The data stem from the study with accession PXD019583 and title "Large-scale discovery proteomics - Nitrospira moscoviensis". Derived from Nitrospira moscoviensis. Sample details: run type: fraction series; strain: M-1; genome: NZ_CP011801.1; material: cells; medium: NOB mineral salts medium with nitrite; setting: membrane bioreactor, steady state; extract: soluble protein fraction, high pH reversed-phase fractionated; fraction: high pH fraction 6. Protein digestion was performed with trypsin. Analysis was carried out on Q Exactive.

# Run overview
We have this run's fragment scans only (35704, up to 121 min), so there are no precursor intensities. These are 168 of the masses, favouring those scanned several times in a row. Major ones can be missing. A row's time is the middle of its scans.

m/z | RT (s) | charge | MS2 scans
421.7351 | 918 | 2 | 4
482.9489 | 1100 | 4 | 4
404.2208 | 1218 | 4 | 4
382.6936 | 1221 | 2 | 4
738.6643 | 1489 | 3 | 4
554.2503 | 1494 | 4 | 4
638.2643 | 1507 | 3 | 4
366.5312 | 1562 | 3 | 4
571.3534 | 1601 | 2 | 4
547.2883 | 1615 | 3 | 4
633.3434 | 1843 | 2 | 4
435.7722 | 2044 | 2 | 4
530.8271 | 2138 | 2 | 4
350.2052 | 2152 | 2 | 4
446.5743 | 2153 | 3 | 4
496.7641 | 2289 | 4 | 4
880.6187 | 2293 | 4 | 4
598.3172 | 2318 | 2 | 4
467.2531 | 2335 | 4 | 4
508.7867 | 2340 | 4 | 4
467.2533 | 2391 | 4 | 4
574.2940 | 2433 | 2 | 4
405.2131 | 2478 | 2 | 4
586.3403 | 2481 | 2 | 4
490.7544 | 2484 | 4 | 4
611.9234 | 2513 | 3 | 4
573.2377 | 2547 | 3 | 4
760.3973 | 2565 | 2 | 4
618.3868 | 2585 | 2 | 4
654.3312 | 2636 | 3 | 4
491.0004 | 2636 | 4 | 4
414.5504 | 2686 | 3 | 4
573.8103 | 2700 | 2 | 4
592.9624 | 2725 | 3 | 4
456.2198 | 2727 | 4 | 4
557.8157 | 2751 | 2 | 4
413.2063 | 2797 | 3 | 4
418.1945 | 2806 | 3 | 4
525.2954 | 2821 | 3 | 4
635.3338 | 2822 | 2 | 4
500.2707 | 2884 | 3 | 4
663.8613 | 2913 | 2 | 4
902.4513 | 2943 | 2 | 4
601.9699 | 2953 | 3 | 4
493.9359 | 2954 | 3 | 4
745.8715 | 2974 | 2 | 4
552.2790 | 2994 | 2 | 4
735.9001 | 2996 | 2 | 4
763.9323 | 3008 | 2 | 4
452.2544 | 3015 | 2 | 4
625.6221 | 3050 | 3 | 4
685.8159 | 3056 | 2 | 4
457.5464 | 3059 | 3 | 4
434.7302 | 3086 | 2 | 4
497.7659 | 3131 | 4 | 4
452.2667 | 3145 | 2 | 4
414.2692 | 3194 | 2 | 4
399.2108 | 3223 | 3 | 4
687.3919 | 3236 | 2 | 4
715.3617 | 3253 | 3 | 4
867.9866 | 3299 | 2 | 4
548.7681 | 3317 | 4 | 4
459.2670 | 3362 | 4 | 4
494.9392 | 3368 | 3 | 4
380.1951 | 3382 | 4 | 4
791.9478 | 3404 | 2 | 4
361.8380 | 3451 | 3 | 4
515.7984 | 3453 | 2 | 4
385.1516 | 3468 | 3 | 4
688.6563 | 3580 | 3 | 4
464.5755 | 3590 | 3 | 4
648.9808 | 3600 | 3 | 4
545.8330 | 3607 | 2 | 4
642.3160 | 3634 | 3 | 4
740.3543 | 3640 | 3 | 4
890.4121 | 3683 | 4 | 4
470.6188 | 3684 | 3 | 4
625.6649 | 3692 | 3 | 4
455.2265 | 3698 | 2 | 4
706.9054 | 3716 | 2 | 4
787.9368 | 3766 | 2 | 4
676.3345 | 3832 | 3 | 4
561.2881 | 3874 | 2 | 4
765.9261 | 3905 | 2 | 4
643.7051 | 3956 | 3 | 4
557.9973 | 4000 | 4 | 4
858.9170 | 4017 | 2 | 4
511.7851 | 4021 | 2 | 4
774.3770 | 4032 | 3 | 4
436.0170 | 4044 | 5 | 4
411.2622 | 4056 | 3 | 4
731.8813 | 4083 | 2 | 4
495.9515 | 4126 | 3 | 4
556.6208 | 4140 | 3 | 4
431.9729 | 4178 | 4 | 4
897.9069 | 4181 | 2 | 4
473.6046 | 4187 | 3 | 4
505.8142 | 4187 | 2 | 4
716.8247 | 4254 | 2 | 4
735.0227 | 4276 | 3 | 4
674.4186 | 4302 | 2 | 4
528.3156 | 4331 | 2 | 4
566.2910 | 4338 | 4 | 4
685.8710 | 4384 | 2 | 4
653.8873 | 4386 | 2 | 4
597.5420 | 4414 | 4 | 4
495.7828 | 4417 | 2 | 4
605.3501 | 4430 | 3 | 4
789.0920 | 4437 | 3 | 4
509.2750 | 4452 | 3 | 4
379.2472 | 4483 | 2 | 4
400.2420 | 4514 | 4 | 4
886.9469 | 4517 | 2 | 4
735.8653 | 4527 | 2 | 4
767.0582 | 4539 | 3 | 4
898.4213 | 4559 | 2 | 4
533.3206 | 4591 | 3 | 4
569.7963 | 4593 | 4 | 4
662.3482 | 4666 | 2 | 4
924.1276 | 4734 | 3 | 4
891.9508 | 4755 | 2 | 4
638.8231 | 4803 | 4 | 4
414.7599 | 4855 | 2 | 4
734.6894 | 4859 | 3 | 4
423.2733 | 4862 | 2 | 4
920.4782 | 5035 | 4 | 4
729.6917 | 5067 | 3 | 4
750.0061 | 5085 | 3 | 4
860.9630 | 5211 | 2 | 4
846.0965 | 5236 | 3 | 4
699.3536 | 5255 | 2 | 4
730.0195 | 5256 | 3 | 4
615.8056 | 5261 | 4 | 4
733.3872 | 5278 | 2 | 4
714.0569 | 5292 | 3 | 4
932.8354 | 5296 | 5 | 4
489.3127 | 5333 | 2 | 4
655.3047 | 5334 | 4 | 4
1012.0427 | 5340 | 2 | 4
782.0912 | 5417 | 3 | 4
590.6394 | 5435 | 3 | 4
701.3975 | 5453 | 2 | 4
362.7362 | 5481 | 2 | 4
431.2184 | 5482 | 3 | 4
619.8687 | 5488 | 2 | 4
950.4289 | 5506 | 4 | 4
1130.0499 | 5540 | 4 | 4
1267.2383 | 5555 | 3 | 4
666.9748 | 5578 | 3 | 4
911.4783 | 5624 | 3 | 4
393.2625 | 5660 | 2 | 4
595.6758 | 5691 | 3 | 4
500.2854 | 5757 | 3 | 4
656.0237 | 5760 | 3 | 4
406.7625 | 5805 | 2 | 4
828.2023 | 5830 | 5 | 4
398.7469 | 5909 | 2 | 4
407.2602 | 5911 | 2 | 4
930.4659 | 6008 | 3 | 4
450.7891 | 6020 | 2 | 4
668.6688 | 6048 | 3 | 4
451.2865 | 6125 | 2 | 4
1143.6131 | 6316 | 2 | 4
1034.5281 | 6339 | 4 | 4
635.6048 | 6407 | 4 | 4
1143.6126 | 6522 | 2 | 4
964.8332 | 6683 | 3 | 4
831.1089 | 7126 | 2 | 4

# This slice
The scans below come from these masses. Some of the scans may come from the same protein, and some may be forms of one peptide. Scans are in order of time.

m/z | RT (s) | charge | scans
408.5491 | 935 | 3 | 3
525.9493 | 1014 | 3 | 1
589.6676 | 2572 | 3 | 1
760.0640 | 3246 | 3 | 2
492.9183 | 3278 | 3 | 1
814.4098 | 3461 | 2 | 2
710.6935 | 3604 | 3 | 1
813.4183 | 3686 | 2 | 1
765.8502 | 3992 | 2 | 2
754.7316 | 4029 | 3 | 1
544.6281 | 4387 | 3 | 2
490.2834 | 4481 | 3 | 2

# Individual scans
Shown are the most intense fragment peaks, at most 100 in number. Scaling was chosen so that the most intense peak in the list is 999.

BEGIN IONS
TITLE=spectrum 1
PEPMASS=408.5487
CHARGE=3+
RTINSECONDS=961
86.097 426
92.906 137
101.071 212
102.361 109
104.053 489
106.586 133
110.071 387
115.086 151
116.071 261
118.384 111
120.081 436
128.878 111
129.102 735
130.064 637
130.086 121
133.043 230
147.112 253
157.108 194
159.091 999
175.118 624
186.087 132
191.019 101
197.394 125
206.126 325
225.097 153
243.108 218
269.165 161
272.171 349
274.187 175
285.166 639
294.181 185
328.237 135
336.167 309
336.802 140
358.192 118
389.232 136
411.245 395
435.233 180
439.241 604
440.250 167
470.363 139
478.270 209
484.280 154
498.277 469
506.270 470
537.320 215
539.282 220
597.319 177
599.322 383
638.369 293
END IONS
Shortlist:
  RQPGWTSHVR | 99%
Annotated peaks: 101.071: immonium Q, 110.071: immonium H, 157.108: y1-H2O, 159.091: immonium W, 175.118: y1, 206.126: y3²⁺, 274.187: y2, 285.166: b2, 411.245: y3, 439.241: b4, 498.277: y4, 599.322: y5

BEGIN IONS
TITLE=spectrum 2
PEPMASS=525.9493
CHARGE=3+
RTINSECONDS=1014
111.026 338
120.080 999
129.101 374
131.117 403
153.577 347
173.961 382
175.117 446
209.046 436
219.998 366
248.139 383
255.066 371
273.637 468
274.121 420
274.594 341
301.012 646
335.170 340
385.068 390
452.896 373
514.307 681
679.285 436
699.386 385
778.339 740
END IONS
Shortlist:
  KAAQM[+15.9949]ALFGQPNKR | 90%
Annotated peaks: 120.080: immonium F, 175.117: y1, 273.637: b5²⁺, 514.307: y4, 699.386: y6

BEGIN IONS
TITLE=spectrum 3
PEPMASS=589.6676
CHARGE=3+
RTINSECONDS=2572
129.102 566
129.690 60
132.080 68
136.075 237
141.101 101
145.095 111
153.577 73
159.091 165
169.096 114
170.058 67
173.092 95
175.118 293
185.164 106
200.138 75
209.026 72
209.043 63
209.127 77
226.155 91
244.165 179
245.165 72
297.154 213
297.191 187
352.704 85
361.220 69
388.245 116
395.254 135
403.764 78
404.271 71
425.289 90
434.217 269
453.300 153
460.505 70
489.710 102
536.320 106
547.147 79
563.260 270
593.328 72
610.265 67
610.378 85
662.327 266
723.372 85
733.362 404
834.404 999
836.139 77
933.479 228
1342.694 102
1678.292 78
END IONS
Shortlist:
  KPAKPAQLVTAVEMGAR | 99%
Annotated peaks: 141.101: internal PA-CO, 145.095: internal TA-CO, 169.096: internal PA, 173.092: internal TA, 175.118: y1, 200.138: internal AK, 209.127: b2-NH3, 226.155: b2, 297.154: internal PAQ, 297.191: b3, 352.704: b7-NH3²⁺, 361.220: b7²⁺, 425.289: b4, 434.217: y4, 563.260: y5, 662.327: y6, 733.362: y7, 834.404: y8, 933.479: y9

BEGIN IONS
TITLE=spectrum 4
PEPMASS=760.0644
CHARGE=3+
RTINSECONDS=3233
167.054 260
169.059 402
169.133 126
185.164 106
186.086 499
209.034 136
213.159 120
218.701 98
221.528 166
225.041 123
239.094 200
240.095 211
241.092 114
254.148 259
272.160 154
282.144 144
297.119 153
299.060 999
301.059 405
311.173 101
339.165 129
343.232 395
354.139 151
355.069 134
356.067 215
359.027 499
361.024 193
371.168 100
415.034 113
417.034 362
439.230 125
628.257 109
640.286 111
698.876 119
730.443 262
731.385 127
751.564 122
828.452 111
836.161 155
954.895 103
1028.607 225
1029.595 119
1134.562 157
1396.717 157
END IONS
Shortlist:
  GQQGIGISAAGM[+15.9949]YGQLTTGKPVK | 60%
Annotated peaks: 169.059: b2-NH3, 186.086: b2, 254.148: internal ISA-H2O, 272.160: internal ISA, 297.119: b3-NH3, 343.232: y3, 354.139: b4-NH3, 371.168: b4, 730.443: y7, 1028.607: y10

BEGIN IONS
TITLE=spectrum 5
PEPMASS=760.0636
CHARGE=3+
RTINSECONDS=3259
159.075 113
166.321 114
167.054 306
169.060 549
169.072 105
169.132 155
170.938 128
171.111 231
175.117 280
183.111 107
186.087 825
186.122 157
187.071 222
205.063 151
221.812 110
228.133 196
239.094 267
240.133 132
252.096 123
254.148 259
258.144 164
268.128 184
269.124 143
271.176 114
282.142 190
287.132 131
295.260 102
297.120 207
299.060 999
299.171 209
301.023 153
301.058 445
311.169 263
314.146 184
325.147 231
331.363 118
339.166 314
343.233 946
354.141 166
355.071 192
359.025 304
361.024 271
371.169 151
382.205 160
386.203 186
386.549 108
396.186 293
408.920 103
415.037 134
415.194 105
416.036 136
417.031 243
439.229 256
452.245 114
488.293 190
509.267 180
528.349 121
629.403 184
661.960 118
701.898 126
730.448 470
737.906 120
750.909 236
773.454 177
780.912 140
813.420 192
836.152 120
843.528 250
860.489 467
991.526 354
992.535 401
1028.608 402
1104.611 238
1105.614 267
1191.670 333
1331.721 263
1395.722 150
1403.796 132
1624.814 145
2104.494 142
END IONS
Shortlist:
  GQQGIGISAAGM[+15.9949]YGQLTTGKPVK | 99%
Annotated peaks: 169.060: b2-NH3, 186.087: b2, 228.133: internal GIG, 240.133: internal GIS-H2O, 258.144: internal GIS, 287.132: internal SAAG, 297.120: b3-NH3, 299.171: internal QGI, 314.146: b3, 343.233: y3, 354.141: b4-NH3, 371.169: b4, 528.349: y5, 629.403: y6, 730.448: y7, 843.528: y8, 1028.608: y10, 1191.670: y11, 1331.721: y13-CH4SO, 1395.722: y13

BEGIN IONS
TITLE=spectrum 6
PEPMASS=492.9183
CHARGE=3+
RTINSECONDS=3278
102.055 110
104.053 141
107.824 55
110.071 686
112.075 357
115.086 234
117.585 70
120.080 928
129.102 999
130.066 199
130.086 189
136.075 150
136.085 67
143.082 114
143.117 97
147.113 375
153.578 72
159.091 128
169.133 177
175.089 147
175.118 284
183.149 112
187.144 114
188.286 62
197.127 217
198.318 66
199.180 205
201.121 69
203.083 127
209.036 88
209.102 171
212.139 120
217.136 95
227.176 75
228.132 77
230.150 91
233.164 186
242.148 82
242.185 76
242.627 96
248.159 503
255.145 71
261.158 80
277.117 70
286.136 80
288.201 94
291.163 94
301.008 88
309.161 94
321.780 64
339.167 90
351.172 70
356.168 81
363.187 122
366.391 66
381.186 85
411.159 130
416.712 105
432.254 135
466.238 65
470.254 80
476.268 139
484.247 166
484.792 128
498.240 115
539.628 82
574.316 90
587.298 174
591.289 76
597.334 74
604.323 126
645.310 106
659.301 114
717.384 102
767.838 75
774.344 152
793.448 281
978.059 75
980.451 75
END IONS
Shortlist:
  AAAHFFEVQIDTK | 99%
Annotated peaks: 102.055: immonium E, 110.071: immonium H, 115.086: a2, 120.080: immonium F, 129.102: y1-H2O, 130.086: y1-NH3, 143.082: b2, 147.113: y1, 230.150: y2-H2O, 248.159: y2, 351.172: b4, 356.168: internal AHF, 363.187: y3, 470.254: internal EVQI, 476.268: y4, 498.240: b5, 587.298: y5-NH3, 604.323: y5, 645.310: b6, 774.344: b7

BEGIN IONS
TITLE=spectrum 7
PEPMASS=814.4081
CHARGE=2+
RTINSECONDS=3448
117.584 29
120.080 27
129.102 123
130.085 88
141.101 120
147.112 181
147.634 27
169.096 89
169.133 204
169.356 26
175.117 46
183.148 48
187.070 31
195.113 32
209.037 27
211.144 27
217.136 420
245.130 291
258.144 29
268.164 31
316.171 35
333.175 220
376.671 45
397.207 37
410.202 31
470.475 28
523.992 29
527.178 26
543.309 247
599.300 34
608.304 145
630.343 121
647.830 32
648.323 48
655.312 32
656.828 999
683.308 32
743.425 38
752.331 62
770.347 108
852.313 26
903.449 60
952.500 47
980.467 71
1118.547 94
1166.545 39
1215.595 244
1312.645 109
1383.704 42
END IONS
Shortlist:
  IMAPPTNC[+57.0215]LSPIGEK | 99%
Annotated peaks: 129.102: y1-H2O, 130.085: y1-NH3, 141.101: internal AP-CO, 147.112: y1, 169.096: internal AP, 183.148: internal PI-CO, 187.070: internal GE, 195.113: internal PP, 211.144: internal PI, 217.136: a2, 245.130: b2, 258.144: y2-H2O, 268.164: internal PIG, 316.171: b3, 333.175: y3, 397.207: internal PIGE, 410.202: internal PPTN, 543.309: y5, 599.300: y11-H2O²⁺, 608.304: y11²⁺, 630.343: y6, 647.830: y12-H2O²⁺, 648.323: y12-NH3²⁺, 656.828: y12²⁺, 743.425: y7, 903.449: y8, 980.467: b9-H2O, 1118.547: y10, 1215.595: y11, 1312.645: y12

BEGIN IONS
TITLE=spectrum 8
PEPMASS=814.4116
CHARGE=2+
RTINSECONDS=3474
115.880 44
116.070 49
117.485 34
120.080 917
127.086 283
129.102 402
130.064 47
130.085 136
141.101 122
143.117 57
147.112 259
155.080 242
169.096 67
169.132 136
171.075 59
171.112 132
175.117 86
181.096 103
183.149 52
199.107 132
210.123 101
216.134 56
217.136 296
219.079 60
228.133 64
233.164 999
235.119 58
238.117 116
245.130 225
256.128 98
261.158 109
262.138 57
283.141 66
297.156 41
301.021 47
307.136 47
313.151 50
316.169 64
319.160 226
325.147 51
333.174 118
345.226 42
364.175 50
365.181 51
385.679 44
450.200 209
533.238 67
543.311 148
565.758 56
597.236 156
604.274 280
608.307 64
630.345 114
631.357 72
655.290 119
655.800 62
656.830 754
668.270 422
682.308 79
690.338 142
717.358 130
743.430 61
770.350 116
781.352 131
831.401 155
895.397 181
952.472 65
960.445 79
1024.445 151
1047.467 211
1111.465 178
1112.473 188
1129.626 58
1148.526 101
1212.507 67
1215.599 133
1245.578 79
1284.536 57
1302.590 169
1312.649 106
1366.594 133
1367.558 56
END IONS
Same precursor as scan 7 and at about the same time. The peaks in common include scan 7's y3, y5, y6, y7, y11, y11²⁺, y12 and y12²⁺.
Shortlist:
  IMAPPTNC[+57.0215]LSPIGEK | 99%
Annotated peaks: 129.102: y1-H2O, 130.085: y1-NH3, 147.112: y1, 217.136: a2, 245.130: b2, 313.151: internal PTN, 316.169: b3, 333.174: y3, 543.311: y5, 608.307: y11²⁺, 630.345: y6, 656.830: y12²⁺, 743.430: y7, 1215.599: y11, 1312.649: y12
Further peaks fit a co-eluting peptide: FIGPTSENIAM[+15.9949]MGDK, charge 2, m/z 813.87; its peaks: 261.158: b2, 262.138: y2, 319.160: y3, 450.200: y4, 597.236: y5, 668.270: y6, 781.352: y7, 895.397: y8, 1024.445: y9, 1111.465: y10, 1366.594: y13

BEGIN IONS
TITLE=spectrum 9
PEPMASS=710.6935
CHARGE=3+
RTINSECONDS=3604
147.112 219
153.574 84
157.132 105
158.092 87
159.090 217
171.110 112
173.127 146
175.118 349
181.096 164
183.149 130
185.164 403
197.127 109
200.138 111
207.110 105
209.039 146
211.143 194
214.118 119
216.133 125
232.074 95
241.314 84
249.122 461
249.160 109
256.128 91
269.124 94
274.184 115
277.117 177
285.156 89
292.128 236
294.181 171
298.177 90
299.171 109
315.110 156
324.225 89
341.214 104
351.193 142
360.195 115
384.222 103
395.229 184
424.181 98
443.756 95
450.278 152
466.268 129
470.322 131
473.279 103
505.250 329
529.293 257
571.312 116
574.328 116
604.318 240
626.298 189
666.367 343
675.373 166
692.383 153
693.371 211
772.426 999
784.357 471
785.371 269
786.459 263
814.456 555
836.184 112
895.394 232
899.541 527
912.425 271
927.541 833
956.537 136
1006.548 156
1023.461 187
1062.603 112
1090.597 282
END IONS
Shortlist:
  YANRVPLLYQQSAC[+57.0215]ATFK | 99%
Annotated peaks: 147.112: y1, 207.110: a2, 294.181: y2, 351.193: b6²⁺, 395.229: y3, 466.268: y4, 505.250: b4, 604.318: b5, 626.298: y5, 784.357: y7, 786.459: a7, 814.456: b7, 895.394: y8-NH3, 899.541: a8, 912.425: y8, 927.541: b8, 1023.461: y9-NH3, 1062.603: a9, 1090.597: b9

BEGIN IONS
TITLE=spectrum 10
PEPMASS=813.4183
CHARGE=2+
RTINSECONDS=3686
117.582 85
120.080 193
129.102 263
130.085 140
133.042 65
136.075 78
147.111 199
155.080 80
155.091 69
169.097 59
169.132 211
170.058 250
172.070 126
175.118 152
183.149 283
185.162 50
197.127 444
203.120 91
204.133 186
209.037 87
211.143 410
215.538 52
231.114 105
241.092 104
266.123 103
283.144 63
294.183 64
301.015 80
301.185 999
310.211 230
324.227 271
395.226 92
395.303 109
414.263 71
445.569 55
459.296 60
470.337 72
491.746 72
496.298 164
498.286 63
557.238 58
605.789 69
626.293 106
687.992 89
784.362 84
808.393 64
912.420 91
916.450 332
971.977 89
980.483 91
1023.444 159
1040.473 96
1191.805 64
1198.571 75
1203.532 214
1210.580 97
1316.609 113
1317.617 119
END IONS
Against scan 9, this peptide measures about 504.24 Da lighter. Shared peaks include scan 9's y1, y2, y3, y5, y7 and y8. Moved by the same mass: that scan's b7 to 310.211 (b3 here).
Shortlist:
  VPLLYQQSAC[+57.0215]ATFK | 99%
Annotated peaks: 120.080: immonium F, 129.102: y1-H2O, 130.085: y1-NH3, 133.042: immonium C(cam), 136.075: immonium Y, 147.111: y1, 169.132: a2, 197.127: b2, 294.183: y2, 310.211: b3, 324.227: internal PLL, 395.226: y3, 626.293: y5, 784.362: y7, 912.420: y8, 1023.444: y9-NH3, 1040.473: y9, 1203.532: y10, 1316.609: y11, 1317.617: y11 iso1

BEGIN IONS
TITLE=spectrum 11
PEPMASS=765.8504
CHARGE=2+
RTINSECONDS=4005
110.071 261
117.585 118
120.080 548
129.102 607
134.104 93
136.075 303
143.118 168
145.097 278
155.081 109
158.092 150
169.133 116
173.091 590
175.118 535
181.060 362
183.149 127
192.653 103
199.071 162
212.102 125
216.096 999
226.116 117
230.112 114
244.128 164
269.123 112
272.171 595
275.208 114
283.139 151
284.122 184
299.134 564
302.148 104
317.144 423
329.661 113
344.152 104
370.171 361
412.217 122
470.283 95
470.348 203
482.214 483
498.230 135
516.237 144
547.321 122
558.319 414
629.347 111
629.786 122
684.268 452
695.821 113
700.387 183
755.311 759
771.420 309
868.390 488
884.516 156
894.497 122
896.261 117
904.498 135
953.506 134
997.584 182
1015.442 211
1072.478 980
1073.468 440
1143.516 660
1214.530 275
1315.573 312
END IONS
Shortlist:
  SQTAAGFLASDFC[+57.0215]R | 99%
Annotated peaks: 120.080: immonium F, 145.097: internal TA-CO, 155.081: internal TA-H2O, 158.092: y1-NH3, 173.091: internal TA, 175.118: y1, 199.071: b2-NH3, 212.102: internal QT-H2O, 216.096: b2, 226.116: internal TAA-H2O, 230.112: internal QT, 244.128: internal TAA, 299.134: b3-H2O, 317.144: b3, 370.171: b4-H2O, 482.214: y3, 498.230: b6-H2O, 516.237: b6, 684.268: y5, 755.311: y6, 868.390: y7, 1072.478: y9, 1143.516: y10

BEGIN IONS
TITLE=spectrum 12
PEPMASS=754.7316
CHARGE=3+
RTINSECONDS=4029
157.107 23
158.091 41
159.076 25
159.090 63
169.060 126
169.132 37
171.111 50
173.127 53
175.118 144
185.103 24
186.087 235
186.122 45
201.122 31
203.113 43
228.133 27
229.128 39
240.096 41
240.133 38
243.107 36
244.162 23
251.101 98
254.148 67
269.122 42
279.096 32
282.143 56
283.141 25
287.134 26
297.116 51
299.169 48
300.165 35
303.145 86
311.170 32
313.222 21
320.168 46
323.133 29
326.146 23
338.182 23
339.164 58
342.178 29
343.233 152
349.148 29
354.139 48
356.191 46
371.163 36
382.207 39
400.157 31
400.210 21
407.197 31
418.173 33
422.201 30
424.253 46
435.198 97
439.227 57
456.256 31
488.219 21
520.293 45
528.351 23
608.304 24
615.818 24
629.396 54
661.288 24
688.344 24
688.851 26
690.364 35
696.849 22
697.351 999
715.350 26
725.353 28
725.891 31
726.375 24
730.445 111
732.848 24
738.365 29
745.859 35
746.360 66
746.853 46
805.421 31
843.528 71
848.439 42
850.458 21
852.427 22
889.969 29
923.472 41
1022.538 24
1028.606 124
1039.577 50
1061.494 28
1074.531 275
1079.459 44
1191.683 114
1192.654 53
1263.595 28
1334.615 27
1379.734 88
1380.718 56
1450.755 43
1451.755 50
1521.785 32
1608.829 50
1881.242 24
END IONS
Compared with scan 5, the neutral mass is about 16.00 Da lighter. Recurring here: scan 5's b4, y3, y5, y6, y7, y8, y10 and y11. Moved by the same mass: scan 5's y13 to 1379.734.
Shortlist:
  GQQGIGISAAGMYGQLTTGKPVK | 99%
Annotated peaks: 158.091: a2, 169.060: b2-NH3, 186.087: b2, 228.133: internal GIG, 287.134: internal SAAG, 297.116: b3-NH3, 299.169: internal QGI, 343.233: y3, 349.148: internal YGQ, 354.139: b4-NH3, 356.191: internal QGIG, 371.163: b4, 528.351: y5, 629.396: y6, 690.364: y13²⁺, 725.891: y14²⁺, 730.445: y7, 843.528: y8, 889.969: y18²⁺, 923.472: b11-NH3, 1028.606: y10, 1191.683: y11, 1379.734: y13, 1450.755: y14, 1451.755: y14 iso1, 1521.785: y15, 1608.829: y16
Further peaks fit a co-eluting peptide: DYRPEMTWLAAR, charge 2, m/z 754.87; its peaks: 175.118: y1, 279.096: b2, 435.198: b3, 661.288: b5, 848.439: y7, 1074.531: y9, 1079.459: b8, 1334.615: b11

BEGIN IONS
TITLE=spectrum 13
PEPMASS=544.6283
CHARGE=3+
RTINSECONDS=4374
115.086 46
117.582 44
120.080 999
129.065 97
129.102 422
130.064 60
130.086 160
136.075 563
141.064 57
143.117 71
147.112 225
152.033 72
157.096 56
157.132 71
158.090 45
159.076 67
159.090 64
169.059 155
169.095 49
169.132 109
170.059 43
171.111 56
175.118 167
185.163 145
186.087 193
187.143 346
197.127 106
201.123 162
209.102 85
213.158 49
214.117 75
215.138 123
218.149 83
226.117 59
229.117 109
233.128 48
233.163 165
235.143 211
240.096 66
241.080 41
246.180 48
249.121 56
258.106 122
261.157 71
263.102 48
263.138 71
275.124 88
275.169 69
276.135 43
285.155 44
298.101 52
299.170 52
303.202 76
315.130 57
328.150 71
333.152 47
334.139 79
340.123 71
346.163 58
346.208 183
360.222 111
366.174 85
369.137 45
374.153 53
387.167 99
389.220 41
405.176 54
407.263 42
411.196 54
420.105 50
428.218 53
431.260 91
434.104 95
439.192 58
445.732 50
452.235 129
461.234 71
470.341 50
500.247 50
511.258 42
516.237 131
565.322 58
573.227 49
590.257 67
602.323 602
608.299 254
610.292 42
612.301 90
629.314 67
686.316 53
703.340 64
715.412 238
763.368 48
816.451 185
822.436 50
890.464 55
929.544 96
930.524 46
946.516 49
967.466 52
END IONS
Shortlist:
  GQEQFILTLGNAGGVK | 99%
Annotated peaks: 120.080: immonium F, 129.102: y1-H2O, 130.086: y1-NH3, 147.112: y1, 158.090: a2, 169.059: b2-NH3, 186.087: b2, 214.117: internal GGV, 246.180: y2, 285.155: internal LGN, 298.101: b3-NH3, 303.202: y3, 315.130: b3, 360.222: y4, 387.167: internal EQF-H2O, 389.220: internal QFI, 405.176: internal EQF, 431.260: y5, 573.227: b5-NH3, 590.257: b5, 602.323: y7, 686.316: b6-NH3, 703.340: b6, 715.412: y8, 816.451: y9, 929.544: y10

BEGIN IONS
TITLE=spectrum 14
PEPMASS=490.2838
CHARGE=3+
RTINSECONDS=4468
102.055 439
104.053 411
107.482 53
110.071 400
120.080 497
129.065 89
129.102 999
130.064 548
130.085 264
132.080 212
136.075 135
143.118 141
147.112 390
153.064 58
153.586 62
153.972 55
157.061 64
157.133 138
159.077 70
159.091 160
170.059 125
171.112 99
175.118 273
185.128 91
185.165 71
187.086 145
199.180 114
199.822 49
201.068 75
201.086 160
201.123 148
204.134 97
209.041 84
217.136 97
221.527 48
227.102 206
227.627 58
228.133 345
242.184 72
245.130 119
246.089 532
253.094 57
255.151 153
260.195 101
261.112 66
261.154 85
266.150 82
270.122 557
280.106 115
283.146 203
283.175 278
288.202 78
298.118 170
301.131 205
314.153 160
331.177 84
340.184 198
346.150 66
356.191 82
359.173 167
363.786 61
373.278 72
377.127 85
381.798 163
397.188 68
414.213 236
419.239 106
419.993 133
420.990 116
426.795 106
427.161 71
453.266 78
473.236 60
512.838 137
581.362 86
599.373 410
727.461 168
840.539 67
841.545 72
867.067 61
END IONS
Shortlist:
  EWEALIKPELLK | 99%
Annotated peaks: 102.055: a1, 129.102: y1-H2O, 130.085: y1-NH3, 147.112: y1, 159.091: immonium W, 242.184: y2-H2O, 260.195: y2, 298.118: b2-H2O, 373.278: y3, 427.161: b3-H2O, 512.838: y9²⁺, 581.362: y5-H2O, 599.373: y5, 727.461: y6

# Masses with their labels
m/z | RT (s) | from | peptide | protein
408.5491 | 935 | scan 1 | RQPGWTSHVR | Uncharacterized protein (A0A0K2GCV9)
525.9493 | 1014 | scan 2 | KAAQM[+15.9949]ALFGQPNKR | top6B
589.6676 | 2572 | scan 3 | KPAKPAQLVTAVEMGAR | top6B
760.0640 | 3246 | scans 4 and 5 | GQQGIGISAAGM[+15.9949]YGQLTTGKPVK | top6B
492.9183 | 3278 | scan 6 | AAAHFFEVQIDTK | top6B
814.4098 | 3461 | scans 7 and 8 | IMAPPTNC[+57.0215]LSPIGEK | top6B
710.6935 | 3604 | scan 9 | YANRVPLLYQQSAC[+57.0215]ATFK | top6B
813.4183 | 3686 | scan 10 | VPLLYQQSAC[+57.0215]ATFK | top6B
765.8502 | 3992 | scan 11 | SQTAAGFLASDFC[+57.0215]R | top6B
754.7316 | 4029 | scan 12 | GQQGIGISAAGMYGQLTTGKPVK | top6B
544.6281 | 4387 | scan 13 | GQEQFILTLGNAGGVK | Cytoskeleton protein RodZ-like C-terminal domain-containing protein (A0A0K2GGV8)
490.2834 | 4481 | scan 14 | EWEALIKPELLK | Uncharacterized protein (A0A0K2GCV9)

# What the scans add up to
- Scans 1 and 14: 2 peptides of Uncharacterized protein (NITMOv2_2380, A0A0K2GCV9). These scans cover residues 34-45 and 53-62 of its 89 residues.
- Scans 2, 3, 5, 6, 7, 8, 9, 10, 11 and 12: 8 peptides of Type 2 DNA topoisomerase 6 subunit B (top6B, A0A0K2GCK6). These scans cover residues 30-46, 155-177, 186-198, 298-311, 352-366, 439-456 and 652-665 of its 681 residues. Scan 4 may belong here too.